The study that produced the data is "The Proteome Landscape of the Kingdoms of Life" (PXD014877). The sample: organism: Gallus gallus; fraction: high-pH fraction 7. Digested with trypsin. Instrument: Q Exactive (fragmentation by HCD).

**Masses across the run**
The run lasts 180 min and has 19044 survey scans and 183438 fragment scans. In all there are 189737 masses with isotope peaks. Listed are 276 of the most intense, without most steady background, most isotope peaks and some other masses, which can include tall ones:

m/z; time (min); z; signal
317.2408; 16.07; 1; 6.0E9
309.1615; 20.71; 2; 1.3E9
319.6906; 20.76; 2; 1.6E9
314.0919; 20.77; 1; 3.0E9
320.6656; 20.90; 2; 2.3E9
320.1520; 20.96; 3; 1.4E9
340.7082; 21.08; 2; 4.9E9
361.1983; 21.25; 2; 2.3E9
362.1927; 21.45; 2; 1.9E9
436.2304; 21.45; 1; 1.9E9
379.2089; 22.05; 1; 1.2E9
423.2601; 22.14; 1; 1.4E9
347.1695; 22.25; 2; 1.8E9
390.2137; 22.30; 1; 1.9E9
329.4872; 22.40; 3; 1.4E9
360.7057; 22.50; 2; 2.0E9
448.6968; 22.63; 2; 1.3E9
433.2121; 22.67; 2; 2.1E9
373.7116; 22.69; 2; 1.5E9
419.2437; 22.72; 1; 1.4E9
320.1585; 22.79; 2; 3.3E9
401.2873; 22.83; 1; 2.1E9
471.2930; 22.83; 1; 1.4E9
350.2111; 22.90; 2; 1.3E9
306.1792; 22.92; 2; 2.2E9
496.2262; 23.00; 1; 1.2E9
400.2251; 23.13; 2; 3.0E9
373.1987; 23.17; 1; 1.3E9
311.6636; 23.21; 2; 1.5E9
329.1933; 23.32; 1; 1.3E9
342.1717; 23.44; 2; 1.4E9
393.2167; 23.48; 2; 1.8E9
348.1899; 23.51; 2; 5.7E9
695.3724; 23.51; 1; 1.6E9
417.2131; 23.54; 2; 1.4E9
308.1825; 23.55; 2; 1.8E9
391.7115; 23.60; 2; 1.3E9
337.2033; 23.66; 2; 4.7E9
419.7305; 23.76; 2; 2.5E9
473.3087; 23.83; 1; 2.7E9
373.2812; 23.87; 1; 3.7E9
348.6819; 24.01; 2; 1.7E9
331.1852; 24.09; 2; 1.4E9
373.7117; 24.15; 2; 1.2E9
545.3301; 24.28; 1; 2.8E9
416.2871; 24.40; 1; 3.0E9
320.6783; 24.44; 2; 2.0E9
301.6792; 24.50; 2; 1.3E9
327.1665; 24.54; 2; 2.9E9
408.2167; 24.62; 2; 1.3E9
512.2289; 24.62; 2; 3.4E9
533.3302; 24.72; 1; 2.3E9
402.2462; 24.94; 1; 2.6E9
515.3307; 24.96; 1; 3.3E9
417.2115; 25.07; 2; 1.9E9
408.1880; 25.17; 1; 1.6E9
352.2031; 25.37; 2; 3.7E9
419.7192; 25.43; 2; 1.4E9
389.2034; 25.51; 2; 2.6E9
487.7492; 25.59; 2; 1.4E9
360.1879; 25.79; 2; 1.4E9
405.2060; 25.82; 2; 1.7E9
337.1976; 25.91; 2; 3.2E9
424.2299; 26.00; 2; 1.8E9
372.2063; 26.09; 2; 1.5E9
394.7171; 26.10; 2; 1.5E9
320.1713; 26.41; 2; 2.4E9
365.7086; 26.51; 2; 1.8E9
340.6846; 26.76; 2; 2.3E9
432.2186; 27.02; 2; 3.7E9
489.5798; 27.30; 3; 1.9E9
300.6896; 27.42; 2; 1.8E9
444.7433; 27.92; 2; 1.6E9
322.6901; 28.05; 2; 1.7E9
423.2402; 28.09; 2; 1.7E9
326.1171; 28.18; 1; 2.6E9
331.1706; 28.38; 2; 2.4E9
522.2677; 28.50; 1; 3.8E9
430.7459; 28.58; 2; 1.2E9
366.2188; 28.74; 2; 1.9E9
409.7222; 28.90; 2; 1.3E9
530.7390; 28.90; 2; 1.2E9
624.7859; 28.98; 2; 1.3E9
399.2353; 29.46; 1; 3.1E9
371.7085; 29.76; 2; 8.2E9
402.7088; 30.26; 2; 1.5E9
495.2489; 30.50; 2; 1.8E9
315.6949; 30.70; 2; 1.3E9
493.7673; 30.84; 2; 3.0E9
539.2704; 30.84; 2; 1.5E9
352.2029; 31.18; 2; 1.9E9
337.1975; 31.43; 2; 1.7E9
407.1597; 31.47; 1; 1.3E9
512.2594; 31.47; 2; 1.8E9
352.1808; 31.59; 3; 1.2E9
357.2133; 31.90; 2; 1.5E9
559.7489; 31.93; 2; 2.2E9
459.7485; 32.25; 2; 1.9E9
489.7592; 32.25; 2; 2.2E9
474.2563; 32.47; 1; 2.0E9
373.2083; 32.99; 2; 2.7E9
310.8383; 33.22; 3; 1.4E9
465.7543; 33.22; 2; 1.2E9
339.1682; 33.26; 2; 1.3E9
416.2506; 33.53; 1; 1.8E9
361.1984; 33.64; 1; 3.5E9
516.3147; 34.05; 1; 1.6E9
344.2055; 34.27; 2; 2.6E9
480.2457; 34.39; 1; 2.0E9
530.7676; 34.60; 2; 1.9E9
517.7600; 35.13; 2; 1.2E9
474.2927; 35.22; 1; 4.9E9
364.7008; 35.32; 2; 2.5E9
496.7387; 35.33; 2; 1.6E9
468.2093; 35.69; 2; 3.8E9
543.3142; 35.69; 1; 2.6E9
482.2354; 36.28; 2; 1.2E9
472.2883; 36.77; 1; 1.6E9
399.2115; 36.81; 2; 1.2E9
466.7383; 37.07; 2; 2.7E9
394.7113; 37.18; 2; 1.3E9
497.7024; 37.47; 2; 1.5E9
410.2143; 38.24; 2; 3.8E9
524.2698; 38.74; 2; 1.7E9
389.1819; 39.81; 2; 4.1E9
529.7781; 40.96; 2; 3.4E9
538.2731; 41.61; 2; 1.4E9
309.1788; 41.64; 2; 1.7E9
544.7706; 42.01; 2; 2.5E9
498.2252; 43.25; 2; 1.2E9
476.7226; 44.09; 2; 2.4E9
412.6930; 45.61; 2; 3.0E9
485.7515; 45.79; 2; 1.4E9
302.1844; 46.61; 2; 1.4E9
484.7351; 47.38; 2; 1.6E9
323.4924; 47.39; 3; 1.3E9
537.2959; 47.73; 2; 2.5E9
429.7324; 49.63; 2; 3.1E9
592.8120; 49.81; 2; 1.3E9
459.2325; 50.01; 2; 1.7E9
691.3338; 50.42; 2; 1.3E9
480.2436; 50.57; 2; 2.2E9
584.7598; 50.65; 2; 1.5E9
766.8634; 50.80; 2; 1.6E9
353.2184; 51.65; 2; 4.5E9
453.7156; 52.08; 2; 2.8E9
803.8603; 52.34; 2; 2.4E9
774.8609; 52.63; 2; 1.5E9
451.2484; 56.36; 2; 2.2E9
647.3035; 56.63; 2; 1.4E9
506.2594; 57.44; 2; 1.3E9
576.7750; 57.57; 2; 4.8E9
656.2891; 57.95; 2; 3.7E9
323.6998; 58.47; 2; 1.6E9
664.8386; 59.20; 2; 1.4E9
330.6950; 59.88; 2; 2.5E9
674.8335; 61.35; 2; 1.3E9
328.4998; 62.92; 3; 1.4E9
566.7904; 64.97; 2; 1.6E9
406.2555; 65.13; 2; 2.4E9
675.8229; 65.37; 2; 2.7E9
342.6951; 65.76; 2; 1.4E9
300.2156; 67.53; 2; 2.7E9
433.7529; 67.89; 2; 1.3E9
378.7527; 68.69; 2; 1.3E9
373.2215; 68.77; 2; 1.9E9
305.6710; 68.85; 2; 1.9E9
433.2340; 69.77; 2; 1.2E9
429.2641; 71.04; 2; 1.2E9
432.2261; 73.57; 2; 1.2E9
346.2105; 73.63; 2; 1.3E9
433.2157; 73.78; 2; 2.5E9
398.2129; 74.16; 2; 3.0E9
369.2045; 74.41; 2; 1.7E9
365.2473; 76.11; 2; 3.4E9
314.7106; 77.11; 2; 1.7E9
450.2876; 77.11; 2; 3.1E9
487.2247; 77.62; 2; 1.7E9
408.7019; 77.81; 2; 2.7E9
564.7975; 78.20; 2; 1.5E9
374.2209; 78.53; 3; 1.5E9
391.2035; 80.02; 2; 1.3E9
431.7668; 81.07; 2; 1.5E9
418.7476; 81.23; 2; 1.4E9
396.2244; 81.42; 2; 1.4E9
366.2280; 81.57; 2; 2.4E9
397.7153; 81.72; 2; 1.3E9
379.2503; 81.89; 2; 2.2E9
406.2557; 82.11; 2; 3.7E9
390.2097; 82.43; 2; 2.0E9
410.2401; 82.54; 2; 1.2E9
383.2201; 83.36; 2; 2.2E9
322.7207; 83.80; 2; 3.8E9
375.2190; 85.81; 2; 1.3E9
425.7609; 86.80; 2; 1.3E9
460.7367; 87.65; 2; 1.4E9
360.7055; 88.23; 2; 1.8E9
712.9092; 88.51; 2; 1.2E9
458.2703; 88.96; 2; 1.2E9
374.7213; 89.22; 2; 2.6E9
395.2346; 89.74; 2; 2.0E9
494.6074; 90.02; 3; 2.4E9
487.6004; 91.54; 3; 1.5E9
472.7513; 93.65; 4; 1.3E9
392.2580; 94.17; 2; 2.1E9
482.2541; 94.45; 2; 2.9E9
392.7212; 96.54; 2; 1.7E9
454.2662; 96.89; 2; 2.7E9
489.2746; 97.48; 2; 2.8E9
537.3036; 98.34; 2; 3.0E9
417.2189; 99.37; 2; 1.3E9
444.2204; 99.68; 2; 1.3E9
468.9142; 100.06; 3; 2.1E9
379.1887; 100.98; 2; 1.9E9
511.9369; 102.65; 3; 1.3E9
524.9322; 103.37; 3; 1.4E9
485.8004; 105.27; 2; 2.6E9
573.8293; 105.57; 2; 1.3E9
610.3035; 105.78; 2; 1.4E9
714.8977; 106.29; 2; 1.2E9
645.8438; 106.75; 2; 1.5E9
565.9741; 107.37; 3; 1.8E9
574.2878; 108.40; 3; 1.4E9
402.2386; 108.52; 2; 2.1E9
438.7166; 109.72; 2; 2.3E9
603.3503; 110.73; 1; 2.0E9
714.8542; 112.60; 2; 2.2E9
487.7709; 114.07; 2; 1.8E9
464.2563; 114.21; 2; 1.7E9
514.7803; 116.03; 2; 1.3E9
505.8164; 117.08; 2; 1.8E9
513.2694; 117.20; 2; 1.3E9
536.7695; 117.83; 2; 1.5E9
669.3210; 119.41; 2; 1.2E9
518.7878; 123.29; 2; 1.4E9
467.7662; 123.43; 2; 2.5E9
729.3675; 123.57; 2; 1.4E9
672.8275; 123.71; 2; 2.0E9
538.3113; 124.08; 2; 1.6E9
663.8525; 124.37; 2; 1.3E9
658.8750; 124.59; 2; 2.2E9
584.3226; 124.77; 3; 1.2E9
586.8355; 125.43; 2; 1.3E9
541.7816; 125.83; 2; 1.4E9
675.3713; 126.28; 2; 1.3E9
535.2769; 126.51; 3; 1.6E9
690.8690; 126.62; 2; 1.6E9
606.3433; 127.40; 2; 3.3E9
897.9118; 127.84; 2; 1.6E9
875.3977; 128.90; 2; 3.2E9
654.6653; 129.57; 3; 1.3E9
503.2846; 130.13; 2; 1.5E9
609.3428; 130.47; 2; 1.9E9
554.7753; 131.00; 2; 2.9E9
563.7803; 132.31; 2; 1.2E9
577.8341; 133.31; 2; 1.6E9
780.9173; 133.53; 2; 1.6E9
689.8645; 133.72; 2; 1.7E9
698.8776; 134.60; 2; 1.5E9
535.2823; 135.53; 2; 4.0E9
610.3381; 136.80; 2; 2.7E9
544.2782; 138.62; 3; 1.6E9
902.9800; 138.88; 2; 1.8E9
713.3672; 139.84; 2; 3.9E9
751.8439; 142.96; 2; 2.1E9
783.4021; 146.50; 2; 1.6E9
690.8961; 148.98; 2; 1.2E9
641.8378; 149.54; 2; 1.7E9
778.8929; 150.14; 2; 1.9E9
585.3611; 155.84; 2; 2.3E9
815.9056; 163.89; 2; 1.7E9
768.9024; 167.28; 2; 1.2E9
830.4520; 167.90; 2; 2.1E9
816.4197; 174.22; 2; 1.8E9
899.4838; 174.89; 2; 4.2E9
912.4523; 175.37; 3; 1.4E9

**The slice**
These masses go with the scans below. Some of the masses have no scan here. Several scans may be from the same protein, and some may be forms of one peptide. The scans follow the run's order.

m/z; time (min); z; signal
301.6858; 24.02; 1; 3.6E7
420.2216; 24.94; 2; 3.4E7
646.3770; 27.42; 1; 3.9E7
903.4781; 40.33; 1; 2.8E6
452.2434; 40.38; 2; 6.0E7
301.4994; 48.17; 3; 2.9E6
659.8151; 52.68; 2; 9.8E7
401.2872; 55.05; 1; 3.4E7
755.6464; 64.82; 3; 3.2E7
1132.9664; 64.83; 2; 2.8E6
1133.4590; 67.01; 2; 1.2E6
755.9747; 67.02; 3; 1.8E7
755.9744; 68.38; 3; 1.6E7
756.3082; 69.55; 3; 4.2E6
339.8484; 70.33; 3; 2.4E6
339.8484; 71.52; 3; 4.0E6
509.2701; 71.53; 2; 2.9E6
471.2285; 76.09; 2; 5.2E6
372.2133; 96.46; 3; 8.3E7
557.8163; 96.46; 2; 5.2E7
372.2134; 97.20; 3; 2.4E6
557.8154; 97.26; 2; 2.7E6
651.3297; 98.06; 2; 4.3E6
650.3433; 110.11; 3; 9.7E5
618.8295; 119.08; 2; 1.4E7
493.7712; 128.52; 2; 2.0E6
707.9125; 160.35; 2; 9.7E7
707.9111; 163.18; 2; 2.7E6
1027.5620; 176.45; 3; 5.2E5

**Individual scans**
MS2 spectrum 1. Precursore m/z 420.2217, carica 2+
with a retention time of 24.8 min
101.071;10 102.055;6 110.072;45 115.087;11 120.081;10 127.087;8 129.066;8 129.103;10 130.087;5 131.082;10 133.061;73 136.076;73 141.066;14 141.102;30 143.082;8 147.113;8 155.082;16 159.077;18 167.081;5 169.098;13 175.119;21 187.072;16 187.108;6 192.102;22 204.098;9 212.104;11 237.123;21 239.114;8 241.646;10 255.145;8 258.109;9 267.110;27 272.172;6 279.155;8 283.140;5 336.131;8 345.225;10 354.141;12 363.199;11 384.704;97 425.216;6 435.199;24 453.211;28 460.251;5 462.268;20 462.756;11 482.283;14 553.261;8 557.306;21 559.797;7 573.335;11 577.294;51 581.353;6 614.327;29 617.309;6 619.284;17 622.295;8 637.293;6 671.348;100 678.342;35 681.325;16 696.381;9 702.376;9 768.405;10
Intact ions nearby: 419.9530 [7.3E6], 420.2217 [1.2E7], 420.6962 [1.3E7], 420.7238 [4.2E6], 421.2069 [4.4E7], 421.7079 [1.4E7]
Peptide: APGGPSTPR
ID confidence: near certain, 98%
Protein: Microtubule actin crosslinking factor 1 (MACF1, A0A8V0Z4R2)
Fragment annotation: 141.10 [a2]; 169.10 [b2]; 175.12 [y1]; 212.10 [int PGG]; 255.15 [y2-NH3]; 272.17 [y2]; 279.16 [y5^2]; 283.14 [b4]; 384.70 [y8^2]; 460.25 [y4]; 557.31 [y5]; 614.33 [y6]; 671.35 [y7]; 768.41 [y8]

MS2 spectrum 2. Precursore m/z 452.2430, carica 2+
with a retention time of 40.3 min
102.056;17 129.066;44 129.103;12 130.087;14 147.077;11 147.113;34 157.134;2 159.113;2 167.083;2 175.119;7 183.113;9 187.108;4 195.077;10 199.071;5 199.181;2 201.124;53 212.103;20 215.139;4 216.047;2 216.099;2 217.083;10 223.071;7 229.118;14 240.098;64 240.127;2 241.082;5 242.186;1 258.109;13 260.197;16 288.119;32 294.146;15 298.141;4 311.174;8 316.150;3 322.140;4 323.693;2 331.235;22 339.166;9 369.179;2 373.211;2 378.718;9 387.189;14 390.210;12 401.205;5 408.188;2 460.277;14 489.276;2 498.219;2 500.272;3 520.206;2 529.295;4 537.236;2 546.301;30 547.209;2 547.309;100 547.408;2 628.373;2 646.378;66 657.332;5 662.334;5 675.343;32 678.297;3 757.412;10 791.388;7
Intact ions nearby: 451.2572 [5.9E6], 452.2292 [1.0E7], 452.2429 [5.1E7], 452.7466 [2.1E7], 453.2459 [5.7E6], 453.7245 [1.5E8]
Peptide: EQVSEAIK
ID confidence: near certain, 98%
Protein: Microtubule actin crosslinking factor 1 (MACF1, A0A8V0Z4R2) (or a close relative)
Fragment annotation: 102.06 [a1]; 129.10 [y1-H2O]; 130.09 [y1-NH3]; 147.11 [y1]; 159.11 [int VS-CO]; 187.11 [int VS]; 199.07 [int SE-H2O]; 217.08 [int SE]; 240.10 [b2-H2O]; 241.08 [b2-NH3]; 242.19 [y2-H2O]; 258.11 [b2]; 260.20 [y2]; 288.12 [int SEA]; 298.14 [int VSE-H2O]; 316.15 [int VSE]; 323.69 [y6^2]; 331.24 [y3]; 339.17 [b3-H2O]; 378.72 [y7-H2O^2]; 387.19 [int VSEA]; 401.21 [int SEAI]; 460.28 [y4]; 529.30 [y5-H2O]; 547.31 [y5]; 628.37 [y6-H2O]; 646.38 [y6]; 757.41 [y7-NH3]

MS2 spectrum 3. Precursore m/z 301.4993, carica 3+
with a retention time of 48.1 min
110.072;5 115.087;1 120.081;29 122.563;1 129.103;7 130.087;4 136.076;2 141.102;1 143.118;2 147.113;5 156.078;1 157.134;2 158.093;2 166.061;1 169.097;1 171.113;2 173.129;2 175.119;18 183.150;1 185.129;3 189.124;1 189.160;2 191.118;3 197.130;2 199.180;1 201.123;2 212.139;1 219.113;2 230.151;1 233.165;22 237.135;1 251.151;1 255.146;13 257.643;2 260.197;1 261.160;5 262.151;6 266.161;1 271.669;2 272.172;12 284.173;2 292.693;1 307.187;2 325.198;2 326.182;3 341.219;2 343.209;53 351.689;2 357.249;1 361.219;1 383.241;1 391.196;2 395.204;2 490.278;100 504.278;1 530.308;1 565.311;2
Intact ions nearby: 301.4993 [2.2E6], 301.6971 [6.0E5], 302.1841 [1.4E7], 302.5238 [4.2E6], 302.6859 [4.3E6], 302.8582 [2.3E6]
Peptide: SLHGFVSR
ID confidence: near certain, 98%
Protein: Microtubule actin crosslinking factor 1 (MACF1, A0A8V0Z4R2)
Fragment annotation: 110.07 [H immonium]; 120.08 [F immonium]; 158.09 [y1-NH3]; 173.13 [a2]; 175.12 [y1]; 201.12 [b2]; 251.15 [int LH]; 262.15 [y2]; 343.21 [y3-H2O]; 351.69 [y6^2]; 361.22 [y3]; 391.20 [int GFVS]; 395.20 [b4]; 490.28 [y4-H2O]; 565.31 [y5]

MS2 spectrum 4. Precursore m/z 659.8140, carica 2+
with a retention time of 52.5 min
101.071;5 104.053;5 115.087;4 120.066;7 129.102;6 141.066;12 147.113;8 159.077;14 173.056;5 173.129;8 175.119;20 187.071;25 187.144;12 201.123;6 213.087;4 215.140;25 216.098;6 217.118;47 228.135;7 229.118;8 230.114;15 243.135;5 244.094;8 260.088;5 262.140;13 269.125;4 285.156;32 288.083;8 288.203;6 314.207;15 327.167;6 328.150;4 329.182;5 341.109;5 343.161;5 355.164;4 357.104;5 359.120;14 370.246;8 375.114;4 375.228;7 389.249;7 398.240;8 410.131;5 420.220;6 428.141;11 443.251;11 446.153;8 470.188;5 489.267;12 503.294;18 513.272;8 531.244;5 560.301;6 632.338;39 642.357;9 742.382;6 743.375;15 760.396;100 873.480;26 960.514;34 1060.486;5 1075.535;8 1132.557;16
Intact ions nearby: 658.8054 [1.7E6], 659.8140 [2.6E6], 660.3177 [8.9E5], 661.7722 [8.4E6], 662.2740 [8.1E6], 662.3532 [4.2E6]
Peptide: ADGDSIQENTIR
ID confidence: near certain, 99%
Protein: Microtubule actin crosslinking factor 1 (MACF1, A0A8V0Z4R2)
Fragment annotation: 101.07 [Q immonium]; 159.08 [a2]; 173.06 [int DG]; 173.13 [int SI-CO]; 175.12 [y1]; 187.07 [b2]; 187.14 [int TI-CO]; 201.12 [int SI]; 215.14 [int TI]; 216.10 [a3]; 244.09 [b3]; 260.09 [int GDS]; 288.08 [int DGD]; 288.20 [y2]; 329.18 [int SIQ]; 341.11 [b4-H2O]; 359.12 [b4]; 375.11 [int DGDS]; 389.25 [y3]; 428.14 [b5-H2O]; 446.15 [b5]; 503.29 [y4]; 632.34 [y5]; 742.38 [y6-H2O]; 743.38 [y6-NH3]; 760.40 [y6]; 873.48 [y7]; 960.51 [y8]; 1075.54 [y9]; 1132.56 [y10]

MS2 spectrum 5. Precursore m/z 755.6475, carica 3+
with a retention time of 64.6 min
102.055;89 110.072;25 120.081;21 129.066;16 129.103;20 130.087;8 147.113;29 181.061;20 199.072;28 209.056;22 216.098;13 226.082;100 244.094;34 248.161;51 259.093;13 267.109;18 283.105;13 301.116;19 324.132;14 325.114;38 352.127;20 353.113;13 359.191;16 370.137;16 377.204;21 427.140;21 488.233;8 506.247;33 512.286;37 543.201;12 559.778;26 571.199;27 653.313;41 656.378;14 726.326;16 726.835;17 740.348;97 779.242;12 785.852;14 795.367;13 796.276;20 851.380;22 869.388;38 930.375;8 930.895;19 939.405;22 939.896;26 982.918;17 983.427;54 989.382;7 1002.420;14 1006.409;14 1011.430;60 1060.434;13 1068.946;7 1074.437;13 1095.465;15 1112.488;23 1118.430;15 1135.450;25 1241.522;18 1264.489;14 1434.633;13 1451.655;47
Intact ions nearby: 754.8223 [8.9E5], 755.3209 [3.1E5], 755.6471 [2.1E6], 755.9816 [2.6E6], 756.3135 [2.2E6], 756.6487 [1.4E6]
Peptide: ENGSC[Carbamidomethyl]EHPLEENESFEETK
ID confidence: near certain, 99%
Protein: Microtubule actin crosslinking factor 1 (MACF1, A0A8V0Z4R2)
Fragment annotation: 102.06 [a1]; 110.07 [H immonium]; 120.08 [F immonium]; 129.10 [y1-H2O]; 130.09 [y1-NH3]; 147.11 [y1]; 216.10 [a2]; 226.08 [b2-H2O]; 244.09 [b2]; 248.16 [y2]; 259.09 [int EE]; 267.11 [int EH]; 283.11 [b3-H2O]; 301.12 [b3]; 359.19 [y3-H2O]; 370.14 [b4-H2O]; 377.20 [y3]; 427.14 [int C[Carbamidomethyl]EH]; 488.23 [y4-H2O]; 506.25 [y4]; 653.31 [y5]; 726.33 [y12^2]; 740.35 [y6]; 785.85 [y13-H2O^2]; 796.28 [b7-H2O]; 851.38 [y7-H2O]; 869.39 [y7]; 930.90 [y15-NH3^2]; 939.41 [y15^2]; 982.92 [y16^2]; 983.43 [y8]; 1002.42 [y17-H2O^2]; 1006.41 [b9-H2O]; 1011.43 [y17^2]; 1095.47 [y9-NH3]; 1112.49 [y9]; 1135.45 [b10-H2O]; 1241.52 [y10]; 1264.49 [b11-H2O]; 1434.63 [y12-NH3]; 1451.66 [y12]

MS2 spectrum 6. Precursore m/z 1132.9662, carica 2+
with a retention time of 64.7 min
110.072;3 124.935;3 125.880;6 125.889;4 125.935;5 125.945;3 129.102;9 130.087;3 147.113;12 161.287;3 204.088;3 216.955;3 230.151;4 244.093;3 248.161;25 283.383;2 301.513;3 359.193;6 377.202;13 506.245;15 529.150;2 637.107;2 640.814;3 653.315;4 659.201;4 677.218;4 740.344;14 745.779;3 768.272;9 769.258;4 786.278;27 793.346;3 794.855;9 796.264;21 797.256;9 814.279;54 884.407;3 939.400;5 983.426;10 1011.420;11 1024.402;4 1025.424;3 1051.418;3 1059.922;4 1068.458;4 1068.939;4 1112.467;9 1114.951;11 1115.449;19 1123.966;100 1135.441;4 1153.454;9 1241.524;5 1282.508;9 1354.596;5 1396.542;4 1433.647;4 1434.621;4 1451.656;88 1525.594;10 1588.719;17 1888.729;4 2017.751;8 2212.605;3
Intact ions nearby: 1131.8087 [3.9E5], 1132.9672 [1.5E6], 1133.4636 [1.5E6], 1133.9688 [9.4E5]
The same neutral mass as scan 5, at another charge and at about the same time. Shared peaks include scan 5's y5, y6, y8, y9, y10, y12, y15^2 and y17^2.
Peptide: ENGSC[Carbamidomethyl]EHPLEENESFEETK
ID confidence: near certain, 99%
Protein: Microtubule actin crosslinking factor 1 (MACF1, A0A8V0Z4R2)
Fragment annotation: 110.07 [H immonium]; 129.10 [y1-H2O]; 130.09 [y1-NH3]; 147.11 [y1]; 230.15 [y2-H2O]; 244.09 [b2]; 248.16 [y2]; 359.19 [y3-H2O]; 377.20 [y3]; 506.25 [y4]; 653.32 [y5]; 659.20 [b6-H2O]; 677.22 [b6]; 740.34 [y6]; 786.28 [a7]; 794.86 [y13^2]; 796.26 [b7-H2O]; 797.26 [b7-NH3]; 814.28 [b7]; 939.40 [y15^2]; 983.43 [y8]; 1011.42 [y17^2]; 1024.40 [b9]; 1059.92 [b18^2]; 1068.46 [y18^2]; 1112.47 [y9]; 1123.97 [precursor-H2O^2]; 1135.44 [b10-H2O]; 1153.45 [b10]; 1241.52 [y10]; 1282.51 [b11]; 1354.60 [y11]; 1396.54 [b12]; 1433.65 [y12-H2O]; 1434.62 [y12-NH3]; 1451.66 [y12]; 1525.59 [b13]; 1588.72 [y13]; 1888.73 [b16]; 2017.75 [b17]

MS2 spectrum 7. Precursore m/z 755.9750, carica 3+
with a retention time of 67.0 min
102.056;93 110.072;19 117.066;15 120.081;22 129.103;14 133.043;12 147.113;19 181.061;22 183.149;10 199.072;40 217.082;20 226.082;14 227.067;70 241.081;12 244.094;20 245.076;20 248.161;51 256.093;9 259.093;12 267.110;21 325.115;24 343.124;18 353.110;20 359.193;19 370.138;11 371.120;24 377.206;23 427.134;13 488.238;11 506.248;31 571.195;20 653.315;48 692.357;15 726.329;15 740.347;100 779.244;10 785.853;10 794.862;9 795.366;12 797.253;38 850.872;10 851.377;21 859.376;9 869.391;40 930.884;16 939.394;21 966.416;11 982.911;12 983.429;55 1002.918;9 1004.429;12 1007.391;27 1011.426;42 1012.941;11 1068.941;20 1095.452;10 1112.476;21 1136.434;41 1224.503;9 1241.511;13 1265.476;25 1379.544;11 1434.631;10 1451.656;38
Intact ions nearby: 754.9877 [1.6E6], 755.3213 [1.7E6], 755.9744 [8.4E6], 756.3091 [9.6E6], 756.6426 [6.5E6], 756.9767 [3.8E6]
Against scan 5, this peptide measures about 0.98 Da heavier. Recurring here: that scan's y8, y9, y10, y12, y12^2, y15^2, y16^2 and y17^2. Shifted by that mass: that scan's b2 to 245.08.
Peptide: EN[Deamidated]GSC[Carbamidomethyl]EHPLEENESFEETK
ID confidence: near certain, 98%
Protein: Microtubule actin crosslinking factor 1 (MACF1, A0A8V0Z4R2)
Fragment annotation: 102.06 [a1]; 110.07 [H immonium]; 120.08 [F immonium]; 129.10 [y1-H2O]; 133.04 [C(cam) immonium]; 147.11 [y1]; 217.08 [a2]; 226.08 [int EN-H2O]; 227.07 [b2-H2O]; 241.08 [int EE-H2O]; 244.09 [int EN]; 245.08 [b2]; 248.16 [y2]; 259.09 [int EE]; 267.11 [int EH]; 359.19 [y3-H2O]; 371.12 [b4-H2O]; 377.21 [y3]; 488.24 [y4-H2O]; 506.25 [y4]; 653.32 [y5]; 726.33 [y12^2]; 740.35 [y6]; 785.85 [y13-H2O^2]; 794.86 [y13^2]; 795.37 [y13^2 13C]; 797.25 [b7-H2O]; 850.87 [y14-NH3^2]; 851.38 [y7-H2O]; 859.38 [y14^2]; 869.39 [y7]; 930.88 [y15-NH3^2]; 939.39 [y15^2]; 966.42 [y8-NH3]; 982.91 [y16^2]; 983.43 [y8]; 1002.92 [y17-NH3^2]; 1007.39 [b9-H2O]; 1011.43 [y17^2]; 1068.94 [y18^2]; 1095.45 [y9-NH3]; 1112.48 [y9]; 1136.43 [b10-H2O]; 1224.50 [y10-NH3]; 1241.51 [y10]; 1265.48 [b11-H2O]; 1434.63 [y12-NH3]; 1451.66 [y12]

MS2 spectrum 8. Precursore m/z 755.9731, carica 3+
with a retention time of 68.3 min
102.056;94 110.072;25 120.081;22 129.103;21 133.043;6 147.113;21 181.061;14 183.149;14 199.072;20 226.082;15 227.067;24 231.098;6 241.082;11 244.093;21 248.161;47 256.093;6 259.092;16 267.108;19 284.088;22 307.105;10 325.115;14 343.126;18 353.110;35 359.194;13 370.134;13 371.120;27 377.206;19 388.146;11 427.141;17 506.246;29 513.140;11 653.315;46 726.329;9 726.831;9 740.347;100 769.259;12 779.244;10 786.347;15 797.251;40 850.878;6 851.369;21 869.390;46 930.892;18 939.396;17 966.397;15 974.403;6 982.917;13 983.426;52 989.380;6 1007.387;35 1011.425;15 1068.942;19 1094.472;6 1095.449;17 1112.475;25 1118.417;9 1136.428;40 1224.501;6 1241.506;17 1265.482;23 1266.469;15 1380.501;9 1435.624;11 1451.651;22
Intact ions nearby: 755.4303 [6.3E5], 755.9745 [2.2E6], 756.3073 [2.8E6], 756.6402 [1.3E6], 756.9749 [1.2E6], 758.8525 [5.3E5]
Same precursor as scan 7. Recurring here: that scan's y9, y10, y12, y12^2, y15^2, y16^2, y17^2 and y18^2.
Peptide: EN[Deamidated]GSC[Carbamidomethyl]EHPLEENESFEETK
ID confidence: likely, 80%
Protein: Microtubule actin crosslinking factor 1 (MACF1, A0A8V0Z4R2), if the peptide is right
Fragment annotation: 102.06 [a1]; 110.07 [H immonium]; 120.08 [F immonium]; 129.10 [y1-H2O]; 133.04 [C(cam) immonium]; 147.11 [y1]; 226.08 [int EN-H2O]; 227.07 [b2-H2O]; 231.10 [int ET]; 241.08 [int EE-H2O]; 244.09 [int EN]; 248.16 [y2]; 259.09 [int EE]; 267.11 [int EH]; 284.09 [b3-H2O]; 359.19 [y3-H2O]; 371.12 [b4-H2O]; 377.21 [y3]; 427.14 [int C[Carbamidomethyl]EH]; 506.25 [y4]; 653.32 [y5]; 726.33 [y12^2]; 726.83 [y12^2 13C]; 740.35 [y6]; 786.35 [y13-NH3^2]; 797.25 [b7-H2O]; 850.88 [y14-NH3^2]; 851.37 [y7-H2O]; 869.39 [y7]; 930.89 [y15-NH3^2]; 939.40 [y15^2]; 966.40 [y8-NH3]; 974.40 [y16-NH3^2]; 982.92 [y16^2]; 983.43 [y8]; 1007.39 [b9-H2O]; 1011.43 [y17^2]; 1068.94 [y18^2]; 1094.47 [y9-H2O]; 1095.45 [y9-NH3]; 1112.48 [y9]; 1136.43 [b10-H2O]; 1224.50 [y10-NH3]; 1241.51 [y10]; 1265.48 [b11-H2O]; 1266.47 [b11-NH3]; 1380.50 [b12-NH3]; 1451.65 [y12]

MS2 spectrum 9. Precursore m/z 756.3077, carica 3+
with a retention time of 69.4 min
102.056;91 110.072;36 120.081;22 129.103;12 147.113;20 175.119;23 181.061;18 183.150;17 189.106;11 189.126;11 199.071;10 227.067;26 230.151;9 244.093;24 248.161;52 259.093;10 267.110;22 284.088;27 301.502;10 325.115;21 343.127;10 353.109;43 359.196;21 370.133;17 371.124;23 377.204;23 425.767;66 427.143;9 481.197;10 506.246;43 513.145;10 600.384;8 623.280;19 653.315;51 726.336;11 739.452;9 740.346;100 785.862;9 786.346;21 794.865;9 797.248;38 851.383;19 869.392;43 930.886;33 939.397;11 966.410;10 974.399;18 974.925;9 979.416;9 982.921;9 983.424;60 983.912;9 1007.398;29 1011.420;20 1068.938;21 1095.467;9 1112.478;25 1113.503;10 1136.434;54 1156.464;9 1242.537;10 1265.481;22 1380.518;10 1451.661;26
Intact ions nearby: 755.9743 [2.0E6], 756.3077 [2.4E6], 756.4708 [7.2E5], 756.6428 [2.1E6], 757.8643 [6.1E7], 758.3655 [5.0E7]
Peptide: EN[Deamidated]GSC[Carbamidomethyl]EHPLEENESFEETK via the M+1 peak
ID confidence: very likely, 90%
Protein: Microtubule actin crosslinking factor 1 (MACF1, A0A8V0Z4R2)
Fragment annotation: 102.06 [a1]; 110.07 [H immonium]; 120.08 [F immonium]; 129.10 [y1-H2O]; 147.11 [y1]; 189.11 [y3^2]; 227.07 [b2-H2O]; 230.15 [y2-H2O]; 244.09 [int EN]; 248.16 [y2]; 259.09 [int EE]; 267.11 [int EH]; 284.09 [b3-H2O]; 359.20 [y3-H2O]; 371.12 [b4-H2O]; 377.20 [y3]; 427.14 [int C[Carbamidomethyl]EH]; 506.25 [y4]; 653.32 [y5]; 726.34 [y12^2]; 740.35 [y6]; 785.86 [y13-H2O^2]; 786.35 [y13-NH3^2]; 794.87 [y13^2]; 797.25 [b7-H2O]; 851.38 [y7-H2O]; 869.39 [y7]; 930.89 [y15-NH3^2]; 939.40 [y15^2]; 966.41 [y8-NH3]; 974.40 [y16-NH3^2]; 982.92 [y16^2]; 983.42 [y8]; 1007.40 [b9-H2O]; 1011.42 [y17^2]; 1068.94 [y18^2]; 1095.47 [y9-NH3]; 1112.48 [y9]; 1136.43 [b10-H2O]; 1265.48 [b11-H2O]; 1380.52 [b12-NH3]; 1451.66 [y12]

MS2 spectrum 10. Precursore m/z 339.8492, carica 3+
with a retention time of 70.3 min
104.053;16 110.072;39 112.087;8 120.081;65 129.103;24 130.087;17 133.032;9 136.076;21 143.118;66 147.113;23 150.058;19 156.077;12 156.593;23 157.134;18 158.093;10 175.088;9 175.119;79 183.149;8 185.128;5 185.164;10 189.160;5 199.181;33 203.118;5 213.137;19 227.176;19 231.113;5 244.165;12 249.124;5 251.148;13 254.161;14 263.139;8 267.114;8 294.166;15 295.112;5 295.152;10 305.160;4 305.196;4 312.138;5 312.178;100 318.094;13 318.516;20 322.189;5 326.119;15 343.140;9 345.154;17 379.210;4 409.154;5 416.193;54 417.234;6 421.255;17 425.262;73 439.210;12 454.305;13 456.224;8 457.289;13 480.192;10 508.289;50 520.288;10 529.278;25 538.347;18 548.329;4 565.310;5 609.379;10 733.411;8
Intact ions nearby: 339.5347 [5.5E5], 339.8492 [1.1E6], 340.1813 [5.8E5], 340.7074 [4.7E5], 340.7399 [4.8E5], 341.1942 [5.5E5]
Peptide: M[Oxidation]FNALIHR
ID confidence: near certain, 99%
Protein: Microtubule actin crosslinking factor 1 (MACF1, A0A8V0Z4R2)
Fragment annotation: 104.05 [M immonium]; 110.07 [H immonium]; 112.09 [R-NH3 immonium]; 120.08 [F immonium]; 156.59 [y2^2]; 157.13 [int AL-CO]; 158.09 [y1-NH3]; 175.12 [y1]; 185.13 [int AL]; 199.18 [int LI-CO]; 213.14 [y3^2]; 227.18 [int LI]; 231.11 [b2-CH4SO]; 267.11 [a2]; 294.17 [y2-H2O]; 295.11 [b2]; 295.15 [y2-NH3]; 305.20 [y5^2]; 312.18 [y2]; 318.52 [precursor-CH4SO^3]; 345.15 [b3-CH4SO]; 409.15 [b3]; 416.19 [b4-CH4SO]; 425.26 [y3]; 480.19 [b4]; 529.28 [b5-CH4SO]; 538.35 [y4]; 609.38 [y5]

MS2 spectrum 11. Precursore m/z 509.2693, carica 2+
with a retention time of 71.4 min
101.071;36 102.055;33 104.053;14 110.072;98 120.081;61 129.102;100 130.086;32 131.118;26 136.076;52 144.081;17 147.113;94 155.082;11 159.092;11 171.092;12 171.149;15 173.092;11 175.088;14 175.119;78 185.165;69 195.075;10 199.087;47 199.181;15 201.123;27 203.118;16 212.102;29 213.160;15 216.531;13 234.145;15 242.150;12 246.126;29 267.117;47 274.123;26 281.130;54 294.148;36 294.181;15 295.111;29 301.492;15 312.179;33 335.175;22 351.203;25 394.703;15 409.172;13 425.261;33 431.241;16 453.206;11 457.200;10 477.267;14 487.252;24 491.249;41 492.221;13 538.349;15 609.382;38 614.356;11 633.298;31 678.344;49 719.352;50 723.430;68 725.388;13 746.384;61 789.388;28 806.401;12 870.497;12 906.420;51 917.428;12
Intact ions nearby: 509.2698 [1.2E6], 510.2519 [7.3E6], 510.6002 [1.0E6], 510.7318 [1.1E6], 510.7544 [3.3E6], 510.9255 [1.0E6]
The same neutral mass as scan 10, at another charge. Shared peaks include that scan's b2, y1, y2, y3, y4 and y5.
Peptide: M[Oxidation]FNALIHR
ID confidence: near certain, 99%
Protein: Microtubule actin crosslinking factor 1 (MACF1, A0A8V0Z4R2)
Fragment annotation: 104.05 [M immonium]; 110.07 [H immonium]; 120.08 [F immonium]; 175.12 [y1]; 267.12 [a2]; 295.11 [b2]; 312.18 [y2]; 425.26 [y3]; 477.27 [precursor-CH4SO^2]; 538.35 [y4]; 609.38 [y5]; 723.43 [y6]; 870.50 [y7]

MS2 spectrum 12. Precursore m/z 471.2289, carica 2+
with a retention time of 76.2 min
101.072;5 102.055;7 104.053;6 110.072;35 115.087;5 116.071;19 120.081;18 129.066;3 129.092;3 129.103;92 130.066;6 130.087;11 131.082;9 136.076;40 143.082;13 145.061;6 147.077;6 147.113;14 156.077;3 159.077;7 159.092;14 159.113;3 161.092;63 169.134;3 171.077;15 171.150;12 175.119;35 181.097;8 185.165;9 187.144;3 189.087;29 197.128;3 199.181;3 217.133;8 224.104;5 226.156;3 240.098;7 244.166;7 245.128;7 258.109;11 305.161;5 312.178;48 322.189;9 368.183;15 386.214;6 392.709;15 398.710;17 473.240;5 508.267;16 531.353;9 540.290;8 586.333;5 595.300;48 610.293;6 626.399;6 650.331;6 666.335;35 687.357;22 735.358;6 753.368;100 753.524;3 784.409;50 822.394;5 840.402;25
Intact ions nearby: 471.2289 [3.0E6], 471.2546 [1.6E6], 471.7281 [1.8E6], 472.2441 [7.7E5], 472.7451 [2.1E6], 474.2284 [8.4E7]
Peptide: TSSASWFR
ID confidence: near certain, 99%
Protein: Microtubule actin crosslinking factor 1 (MACF1, A0A8V0Z4R2)
Fragment annotation: 120.08 [F immonium]; 131.08 [int SA-CO]; 159.08 [int SA]; 159.09 [W immonium]; 161.09 [a2]; 171.08 [b2-H2O]; 175.12 [y1]; 189.09 [b2]; 258.11 [b3-H2O]; 305.16 [y2-NH3]; 322.19 [y2]; 368.18 [y6-H2O^2]; 508.27 [y3]; 595.30 [y4]; 666.34 [y5]; 735.36 [y6-H2O]; 753.37 [y6]; 822.39 [y7-H2O]; 840.40 [y7]

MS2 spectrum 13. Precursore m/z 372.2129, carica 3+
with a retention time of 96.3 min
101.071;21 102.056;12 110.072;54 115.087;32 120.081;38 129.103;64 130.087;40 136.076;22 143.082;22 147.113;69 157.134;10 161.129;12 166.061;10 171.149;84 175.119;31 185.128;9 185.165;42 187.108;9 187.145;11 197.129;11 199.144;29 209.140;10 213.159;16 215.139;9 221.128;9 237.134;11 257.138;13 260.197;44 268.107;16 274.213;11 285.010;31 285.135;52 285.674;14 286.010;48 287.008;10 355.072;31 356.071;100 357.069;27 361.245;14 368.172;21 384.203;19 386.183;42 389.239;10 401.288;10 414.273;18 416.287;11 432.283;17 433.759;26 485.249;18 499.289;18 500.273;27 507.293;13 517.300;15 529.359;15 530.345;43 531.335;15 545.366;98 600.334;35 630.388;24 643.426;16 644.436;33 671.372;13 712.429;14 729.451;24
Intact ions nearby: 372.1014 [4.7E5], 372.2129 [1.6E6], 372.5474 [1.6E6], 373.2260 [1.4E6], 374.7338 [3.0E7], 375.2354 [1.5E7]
Peptide: TFHVLQELK
ID confidence: near certain, 99%
Protein: Microtubule actin crosslinking factor 1 (MACF1, A0A8V0Z4R2)
Fragment annotation: 101.07 [Q immonium]; 102.06 [E immonium]; 110.07 [H immonium]; 120.08 [F immonium]; 129.10 [y1-H2O]; 130.09 [y1-NH3]; 147.11 [y1]; 221.13 [a2]; 260.20 [y2]; 368.17 [b3-H2O]; 384.20 [int FHV]; 386.18 [b3]; 389.24 [y3]; 433.76 [y7^2]; 485.25 [b4]; 499.29 [y4-H2O]; 500.27 [y4-NH3]; 507.29 [y8^2]; 517.30 [y4]; 630.39 [y5]; 712.43 [y6-NH3]; 729.45 [y6]

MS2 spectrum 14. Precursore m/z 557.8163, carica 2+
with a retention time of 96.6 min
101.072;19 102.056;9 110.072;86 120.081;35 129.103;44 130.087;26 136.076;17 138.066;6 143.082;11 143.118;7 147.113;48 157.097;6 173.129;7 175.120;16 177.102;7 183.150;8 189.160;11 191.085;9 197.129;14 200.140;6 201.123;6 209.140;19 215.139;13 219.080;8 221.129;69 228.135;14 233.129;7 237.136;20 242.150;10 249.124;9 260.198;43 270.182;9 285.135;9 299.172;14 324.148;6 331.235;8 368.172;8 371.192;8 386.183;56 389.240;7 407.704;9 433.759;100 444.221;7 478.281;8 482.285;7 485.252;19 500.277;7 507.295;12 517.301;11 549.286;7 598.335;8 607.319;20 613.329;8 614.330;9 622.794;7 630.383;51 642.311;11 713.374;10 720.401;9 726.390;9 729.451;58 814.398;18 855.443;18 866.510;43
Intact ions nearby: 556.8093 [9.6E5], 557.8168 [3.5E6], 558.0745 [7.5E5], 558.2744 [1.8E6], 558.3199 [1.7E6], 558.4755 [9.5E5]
Same neutral mass as scan 13, at another charge and at about the same time. Shared peaks include that scan's y1, y2, y3, y4, y5, y6, y7^2 and y8^2.
Peptide: TFHVLQELK
ID confidence: near certain, 99%
Protein: Microtubule actin crosslinking factor 1 (MACF1, A0A8V0Z4R2)
Fragment annotation: 101.07 [Q immonium]; 102.06 [E immonium]; 110.07 [H immonium]; 120.08 [F immonium]; 129.10 [y1-H2O]; 130.09 [y1-NH3]; 147.11 [y1]; 209.14 [int HV-CO]; 221.13 [a2]; 237.14 [int HV]; 242.15 [int LQ]; 249.12 [b2]; 260.20 [y2]; 285.14 [int FH]; 368.17 [b3-H2O]; 386.18 [b3]; 389.24 [y3]; 433.76 [y7^2]; 478.28 [int HVLQ]; 485.25 [b4]; 500.28 [y4-NH3]; 507.30 [y8^2]; 517.30 [y4]; 598.34 [b5]; 630.38 [y5]; 726.39 [b6]; 729.45 [y6]; 855.44 [b7]; 866.51 [y7]
Probable co-eluting peptide: EIQNASHHVVM[Oxidation]ITGDNPLTAC[Carbamidomethyl]HVAR (5+, m/z 558.07): 175.12 [y1]; 371.19 [b3]; 482.29 [y4]; 642.31 [y5]; 814.40 [y7]

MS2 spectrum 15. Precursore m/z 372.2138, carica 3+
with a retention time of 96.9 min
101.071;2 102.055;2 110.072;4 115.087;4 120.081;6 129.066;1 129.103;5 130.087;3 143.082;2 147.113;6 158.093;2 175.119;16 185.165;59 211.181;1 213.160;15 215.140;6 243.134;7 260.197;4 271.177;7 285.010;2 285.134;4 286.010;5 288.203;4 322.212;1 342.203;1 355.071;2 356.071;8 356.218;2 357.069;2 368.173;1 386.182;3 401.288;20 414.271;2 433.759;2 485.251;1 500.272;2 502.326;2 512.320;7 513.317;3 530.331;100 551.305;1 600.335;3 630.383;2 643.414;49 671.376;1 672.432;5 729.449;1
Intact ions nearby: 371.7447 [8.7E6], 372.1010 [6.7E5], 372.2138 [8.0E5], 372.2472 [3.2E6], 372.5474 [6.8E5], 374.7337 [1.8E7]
Same neutral mass as scan 14, at another charge and at about the same time. Recurring here: that scan's b3, b4, y1, y2, y5, y6 and y7^2.
Peptide: TFHVLQELK
ID confidence: very likely, 90%
Protein: Microtubule actin crosslinking factor 1 (MACF1, A0A8V0Z4R2)
Fragment annotation: 101.07 [Q immonium]; 102.06 [E immonium]; 110.07 [H immonium]; 120.08 [F immonium]; 129.10 [y1-H2O]; 130.09 [y1-NH3]; 147.11 [y1]; 260.20 [y2]; 368.17 [b3-H2O]; 386.18 [b3]; 433.76 [y7^2]; 485.25 [b4]; 500.27 [y4-NH3]; 630.38 [y5]; 729.45 [y6]

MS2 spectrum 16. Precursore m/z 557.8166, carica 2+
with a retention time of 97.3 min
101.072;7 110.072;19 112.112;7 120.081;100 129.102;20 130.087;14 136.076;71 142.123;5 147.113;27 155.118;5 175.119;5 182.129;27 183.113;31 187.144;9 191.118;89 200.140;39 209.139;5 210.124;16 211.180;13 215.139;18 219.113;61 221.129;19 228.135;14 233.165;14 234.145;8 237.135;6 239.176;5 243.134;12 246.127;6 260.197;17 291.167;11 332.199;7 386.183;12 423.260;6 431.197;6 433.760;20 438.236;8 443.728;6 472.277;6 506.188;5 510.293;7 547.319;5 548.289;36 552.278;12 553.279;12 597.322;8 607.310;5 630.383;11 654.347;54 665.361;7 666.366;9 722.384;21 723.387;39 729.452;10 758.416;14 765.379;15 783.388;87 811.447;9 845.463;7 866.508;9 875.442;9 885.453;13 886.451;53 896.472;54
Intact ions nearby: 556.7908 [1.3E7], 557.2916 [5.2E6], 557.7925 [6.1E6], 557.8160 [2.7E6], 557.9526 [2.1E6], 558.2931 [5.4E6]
Same precursor as scan 14. Recurring here: scan 14's b3, y1, y2, y5, y6, y7 and y7^2.
Peptide: TFHVLQELK
ID confidence: near certain, 99%
Protein: Microtubule actin crosslinking factor 1 (MACF1, A0A8V0Z4R2)
Fragment annotation: 101.07 [Q immonium]; 110.07 [H immonium]; 120.08 [F immonium]; 129.10 [y1-H2O]; 130.09 [y1-NH3]; 147.11 [y1]; 221.13 [a2]; 260.20 [y2]; 386.18 [b3]; 433.76 [y7^2]; 630.38 [y5]; 729.45 [y6]; 866.51 [y7]
Probable co-eluting peptide: QVYGLNFGSK (2+, m/z 556.79): 228.14 [b2]; 234.15 [y2]; 291.17 [y3]; 438.24 [y4]; 552.28 [y5]; 665.36 [y6]; 722.38 [y7]; 885.45 [y8]

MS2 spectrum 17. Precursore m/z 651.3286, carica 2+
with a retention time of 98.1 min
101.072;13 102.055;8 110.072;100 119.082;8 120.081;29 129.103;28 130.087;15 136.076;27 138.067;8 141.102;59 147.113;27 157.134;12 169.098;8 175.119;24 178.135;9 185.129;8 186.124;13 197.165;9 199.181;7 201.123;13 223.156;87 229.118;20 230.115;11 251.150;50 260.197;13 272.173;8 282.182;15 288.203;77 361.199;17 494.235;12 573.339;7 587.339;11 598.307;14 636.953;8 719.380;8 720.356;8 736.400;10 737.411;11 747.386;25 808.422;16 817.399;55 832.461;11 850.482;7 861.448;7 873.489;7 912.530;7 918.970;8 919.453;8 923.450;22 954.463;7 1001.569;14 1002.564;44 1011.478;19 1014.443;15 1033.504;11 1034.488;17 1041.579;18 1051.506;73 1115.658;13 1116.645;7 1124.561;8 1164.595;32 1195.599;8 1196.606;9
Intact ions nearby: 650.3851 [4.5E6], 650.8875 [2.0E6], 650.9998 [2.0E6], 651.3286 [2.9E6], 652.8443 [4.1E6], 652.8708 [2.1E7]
Peptide: no confident match

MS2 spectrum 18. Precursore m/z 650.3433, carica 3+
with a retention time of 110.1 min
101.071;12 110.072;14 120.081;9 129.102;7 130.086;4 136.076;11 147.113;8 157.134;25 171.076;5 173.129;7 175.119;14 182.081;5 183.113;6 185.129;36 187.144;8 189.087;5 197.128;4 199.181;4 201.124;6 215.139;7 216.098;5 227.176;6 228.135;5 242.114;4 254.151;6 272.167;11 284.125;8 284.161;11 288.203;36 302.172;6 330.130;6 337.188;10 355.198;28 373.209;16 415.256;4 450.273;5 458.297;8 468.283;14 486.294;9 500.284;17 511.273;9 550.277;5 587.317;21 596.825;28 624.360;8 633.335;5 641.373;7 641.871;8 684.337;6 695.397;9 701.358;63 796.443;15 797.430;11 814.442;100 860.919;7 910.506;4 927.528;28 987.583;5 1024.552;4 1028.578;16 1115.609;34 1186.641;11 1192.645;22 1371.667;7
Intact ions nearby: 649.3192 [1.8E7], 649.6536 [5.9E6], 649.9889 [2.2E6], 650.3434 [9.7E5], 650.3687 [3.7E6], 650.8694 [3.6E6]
Peptide: LSQEEAVPADLTAIQAHR
ID confidence: very likely, 90%
Protein: Microtubule actin crosslinking factor 1 (MACF1, A0A8V0Z4R2)
Fragment annotation: 101.07 [Q immonium]; 110.07 [H immonium]; 173.13 [a2]; 175.12 [y1]; 183.11 [b2-H2O]; 201.12 [b2]; 511.27 [y4]; 596.83 [y11^2]; 624.36 [y5]; 695.40 [y6]; 796.44 [y7]; 1024.55 [y9]; 1192.65 [y11]

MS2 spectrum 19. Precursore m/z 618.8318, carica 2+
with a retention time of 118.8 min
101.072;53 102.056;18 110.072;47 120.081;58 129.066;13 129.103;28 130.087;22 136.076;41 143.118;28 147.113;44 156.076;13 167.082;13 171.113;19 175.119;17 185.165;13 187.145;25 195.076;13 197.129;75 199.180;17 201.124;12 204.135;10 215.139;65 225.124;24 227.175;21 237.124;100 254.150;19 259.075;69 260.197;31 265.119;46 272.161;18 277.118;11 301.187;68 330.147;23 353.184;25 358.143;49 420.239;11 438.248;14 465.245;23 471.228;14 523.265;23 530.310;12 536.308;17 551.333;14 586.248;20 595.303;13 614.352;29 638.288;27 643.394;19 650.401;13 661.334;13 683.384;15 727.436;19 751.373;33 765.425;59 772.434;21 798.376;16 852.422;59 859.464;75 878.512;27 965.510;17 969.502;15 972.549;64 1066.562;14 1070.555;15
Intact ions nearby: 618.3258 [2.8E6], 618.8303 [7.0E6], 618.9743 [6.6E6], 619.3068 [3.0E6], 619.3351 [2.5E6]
Peptide: TYLSELQNIR
ID confidence: near certain, 99%
Protein: Microtubule actin crosslinking factor 1 (MACF1, A0A8V0Z4R2)
Fragment annotation: 101.07 [Q immonium]; 102.06 [E immonium]; 136.08 [Y immonium]; 175.12 [y1]; 237.12 [a2]; 265.12 [b2]; 530.31 [y4]; 643.39 [y5]; 772.43 [y6]; 859.46 [y7]; 972.55 [y8]

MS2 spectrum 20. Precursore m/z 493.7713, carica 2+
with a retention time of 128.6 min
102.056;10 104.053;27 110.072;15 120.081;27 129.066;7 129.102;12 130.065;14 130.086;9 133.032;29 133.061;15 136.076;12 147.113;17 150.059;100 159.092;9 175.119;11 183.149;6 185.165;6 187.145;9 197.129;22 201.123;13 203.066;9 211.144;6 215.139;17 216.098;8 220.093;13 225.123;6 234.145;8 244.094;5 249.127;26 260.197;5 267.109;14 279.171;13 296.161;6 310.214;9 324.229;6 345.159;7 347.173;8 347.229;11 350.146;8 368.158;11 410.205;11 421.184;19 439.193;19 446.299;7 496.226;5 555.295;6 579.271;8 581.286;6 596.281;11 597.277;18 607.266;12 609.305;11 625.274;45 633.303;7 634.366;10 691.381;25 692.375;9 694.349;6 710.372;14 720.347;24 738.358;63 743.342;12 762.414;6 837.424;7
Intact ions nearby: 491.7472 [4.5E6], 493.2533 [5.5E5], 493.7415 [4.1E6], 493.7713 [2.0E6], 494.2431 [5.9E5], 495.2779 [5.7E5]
Peptide: [Gln->pyro-Glu]-QLAGGMVSLK
ID confidence: near certain, 99%
Protein: Microtubule actin crosslinking factor 1 (MACF1, A0A8V0Z4R2)
Fragment annotation: 104.05 [M immonium]; 129.10 [y1-H2O]; 130.09 [y1-NH3]; 147.11 [y1]; 197.13 [a2]; 225.12 [b2]; 260.20 [y2]; 296.16 [b3]; 347.23 [y3]; 410.21 [b5]; 446.30 [y4]; 634.37 [y6]; 691.38 [y7]; 762.41 [y8]

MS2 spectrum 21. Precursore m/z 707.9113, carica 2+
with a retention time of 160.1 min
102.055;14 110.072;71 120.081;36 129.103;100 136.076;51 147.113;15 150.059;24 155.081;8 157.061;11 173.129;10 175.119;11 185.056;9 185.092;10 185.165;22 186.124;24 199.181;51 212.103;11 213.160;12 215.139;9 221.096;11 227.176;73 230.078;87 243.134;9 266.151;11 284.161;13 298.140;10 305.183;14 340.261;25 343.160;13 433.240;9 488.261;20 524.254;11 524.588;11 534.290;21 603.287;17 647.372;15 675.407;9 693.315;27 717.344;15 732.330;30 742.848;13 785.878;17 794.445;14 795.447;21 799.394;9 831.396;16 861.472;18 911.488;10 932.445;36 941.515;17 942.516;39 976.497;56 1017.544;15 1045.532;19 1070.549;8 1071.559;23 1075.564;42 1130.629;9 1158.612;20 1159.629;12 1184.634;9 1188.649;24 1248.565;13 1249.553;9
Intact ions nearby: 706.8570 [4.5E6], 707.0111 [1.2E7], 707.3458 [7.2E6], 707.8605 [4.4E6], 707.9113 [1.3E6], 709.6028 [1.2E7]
Peptide: LLLVDGELSNLTK
ID confidence: near certain, 99%
Protein: Microtubule actin crosslinking factor 1 (MACF1, A0A8V0Z4R2)
Fragment annotation: 102.06 [E immonium]; 129.10 [y1-H2O]; 147.11 [y1]; 199.18 [a2]; 227.18 [b2]; 340.26 [b3]; 675.41 [y6]; 861.47 [y8]; 976.50 [y9]; 1075.56 [y10]; 1188.65 [y11]
Probable co-eluting peptide: GKPNWEHLNEDLHVLITVEDAQNR (4+, m/z 707.61): 175.12 [y1]; 186.12 [b2]; 488.26 [y4]; 603.29 [y5]; 732.33 [y6]; 831.40 [y7]; 932.45 [y8]; 1045.53 [y9]; 1158.61 [y10]

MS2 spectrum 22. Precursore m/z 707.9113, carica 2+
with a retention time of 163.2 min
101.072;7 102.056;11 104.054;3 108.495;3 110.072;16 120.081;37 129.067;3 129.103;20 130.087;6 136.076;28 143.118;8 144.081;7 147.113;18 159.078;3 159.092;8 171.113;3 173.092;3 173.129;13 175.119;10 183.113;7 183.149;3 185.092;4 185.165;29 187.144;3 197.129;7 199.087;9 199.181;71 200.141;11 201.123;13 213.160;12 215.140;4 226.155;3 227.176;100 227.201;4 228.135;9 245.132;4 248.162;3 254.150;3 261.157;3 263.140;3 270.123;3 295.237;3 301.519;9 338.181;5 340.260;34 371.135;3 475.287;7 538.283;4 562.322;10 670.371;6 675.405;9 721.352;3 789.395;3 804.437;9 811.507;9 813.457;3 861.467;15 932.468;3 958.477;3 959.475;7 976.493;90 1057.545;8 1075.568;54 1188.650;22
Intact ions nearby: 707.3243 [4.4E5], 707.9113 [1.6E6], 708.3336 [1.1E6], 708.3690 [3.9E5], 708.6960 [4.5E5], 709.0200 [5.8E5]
Same precursor as scan 21, but 3 min later. The peaks in common include scan 21's b2, b3, y1, y6, y8, y9, y10 and y11.
Peptide: LLLVDGELSNLTK
ID confidence: near certain, 99%
Protein: Microtubule actin crosslinking factor 1 (MACF1, A0A8V0Z4R2)
Fragment annotation: 102.06 [E immonium]; 129.10 [y1-H2O]; 130.09 [y1-NH3]; 147.11 [y1]; 173.13 [int LS-CO]; 183.11 [int LS-H2O]; 185.17 [int LV-CO]; 187.14 [int LT-CO]; 197.13 [int LT-H2O]; 199.18 [a2]; 200.14 [int NL-CO]; 201.12 [int LS]; 213.16 [int LV]; 215.14 [int LT]; 227.18 [b2]; 228.14 [int NL]; 248.16 [y2]; 340.26 [b3]; 475.29 [y4]; 538.28 [y10^2]; 562.32 [y5]; 675.41 [y6]; 804.44 [y7]; 861.47 [y8]; 958.48 [y9-H2O]; 959.48 [y9-NH3]; 976.49 [y9]; 1057.55 [y10-H2O]; 1075.57 [y10]; 1188.65 [y11]

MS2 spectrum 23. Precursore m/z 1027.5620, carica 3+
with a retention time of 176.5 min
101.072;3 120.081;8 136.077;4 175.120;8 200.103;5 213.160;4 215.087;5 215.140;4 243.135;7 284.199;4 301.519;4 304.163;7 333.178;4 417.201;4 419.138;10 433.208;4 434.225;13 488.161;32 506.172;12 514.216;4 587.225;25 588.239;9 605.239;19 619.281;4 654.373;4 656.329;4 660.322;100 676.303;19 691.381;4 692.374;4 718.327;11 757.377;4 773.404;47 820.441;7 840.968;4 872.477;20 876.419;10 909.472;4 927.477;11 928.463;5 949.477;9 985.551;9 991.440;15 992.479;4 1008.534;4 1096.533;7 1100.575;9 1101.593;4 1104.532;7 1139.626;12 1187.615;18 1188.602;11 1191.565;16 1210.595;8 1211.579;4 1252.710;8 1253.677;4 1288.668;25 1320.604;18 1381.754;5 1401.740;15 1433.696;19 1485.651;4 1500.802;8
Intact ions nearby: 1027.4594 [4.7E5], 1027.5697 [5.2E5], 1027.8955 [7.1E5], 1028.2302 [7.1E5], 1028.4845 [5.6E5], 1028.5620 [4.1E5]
Peptide: GLIDQETGLVLLEAQVITSDLVLPETGEK
ID confidence: near certain, 99%
Protein: Microtubule actin crosslinking factor 1 (MACF1, A0A8V0Z4R2)
Fragment annotation: 101.07 [Q immonium]; 200.10 [int AQ]; 213.16 [int LV]; 215.14 [int IT]; 243.14 [int LE]; 284.20 [b3]; 333.18 [y3]; 417.20 [y4-NH3]; 434.23 [y4]; 514.22 [int PETGE]; 656.33 [b6]; 660.32 [y6]; 692.37 [y13-H2O^2]; 757.38 [b7]; 773.40 [y7]; 872.48 [y8]; 909.47 [b9-H2O]; 927.48 [b9]; 985.55 [y9]; 1008.53 [b10-H2O]; 1100.58 [y10]; 1139.63 [b11]; 1187.62 [y11]; 1252.71 [b12]; 1288.67 [y12]; 1381.75 [b13]; 1401.74 [y13]; 1500.80 [y14]

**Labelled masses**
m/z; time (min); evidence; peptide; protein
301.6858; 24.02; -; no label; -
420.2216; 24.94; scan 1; APGGPSTPR; MACF1
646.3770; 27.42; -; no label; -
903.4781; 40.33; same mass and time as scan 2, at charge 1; EQVSEAIK; MACF1 (or a close relative)
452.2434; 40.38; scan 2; EQVSEAIK; MACF1 (or a close relative)
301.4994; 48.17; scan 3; SLHGFVSR; MACF1
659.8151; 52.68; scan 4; ADGDSIQENTIR; MACF1
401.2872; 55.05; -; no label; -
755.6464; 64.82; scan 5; ENGSC[Carbamidomethyl]EHPLEENESFEETK; MACF1
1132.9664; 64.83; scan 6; ENGSC[Carbamidomethyl]EHPLEENESFEETK; MACF1
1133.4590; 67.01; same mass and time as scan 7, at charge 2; EN[Deamidated]GSC[Carbamidomethyl]EHPLEENESFEETK; MACF1
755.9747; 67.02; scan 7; EN[Deamidated]GSC[Carbamidomethyl]EHPLEENESFEETK; MACF1
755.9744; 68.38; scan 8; EN[Deamidated]GSC[Carbamidomethyl]EHPLEENESFEETK (uncertain); MACF1, if the peptide is right
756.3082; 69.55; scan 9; EN[Deamidated]GSC[Carbamidomethyl]EHPLEENESFEETK via the M+1 peak; MACF1
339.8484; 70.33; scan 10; M[Oxidation]FNALIHR; MACF1
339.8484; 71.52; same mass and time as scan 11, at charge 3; M[Oxidation]FNALIHR; MACF1
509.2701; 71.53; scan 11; M[Oxidation]FNALIHR; MACF1
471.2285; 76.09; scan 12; TSSASWFR; MACF1
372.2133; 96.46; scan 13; TFHVLQELK; MACF1
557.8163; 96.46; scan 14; TFHVLQELK; MACF1
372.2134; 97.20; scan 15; TFHVLQELK; MACF1
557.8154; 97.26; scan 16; TFHVLQELK; MACF1
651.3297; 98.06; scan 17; no label; -
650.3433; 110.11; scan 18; LSQEEAVPADLTAIQAHR; MACF1
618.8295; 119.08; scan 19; TYLSELQNIR; MACF1
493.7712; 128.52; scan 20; [Gln->pyro-Glu]-QLAGGMVSLK; MACF1
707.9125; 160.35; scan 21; LLLVDGELSNLTK; MACF1
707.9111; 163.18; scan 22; LLLVDGELSNLTK; MACF1
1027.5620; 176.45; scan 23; GLIDQETGLVLLEAQVITSDLVLPETGEK; MACF1

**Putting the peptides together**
- Scans 1, 2, 3, 4, 5, 6, 7, 9, 10, 11, 12, 13, 14, 15, 16, 18, 19, 20, 21, 22 and 23: 13 peptides of Microtubule actin crosslinking factor 1 (MACF1, A0A8V0Z4R2). These scans cover residues 221-228, 552-559, 674-681, 1041-1050, 1072-1083, 1115-1123, 1173-1190, 1472-1479, 1562-1590, 1606-1614, 1729-1738, 1977-1989 and 1996-2014 of its 7412 residues. 1 of the peptides could also come from a close relative. Scan 8 may belong here too.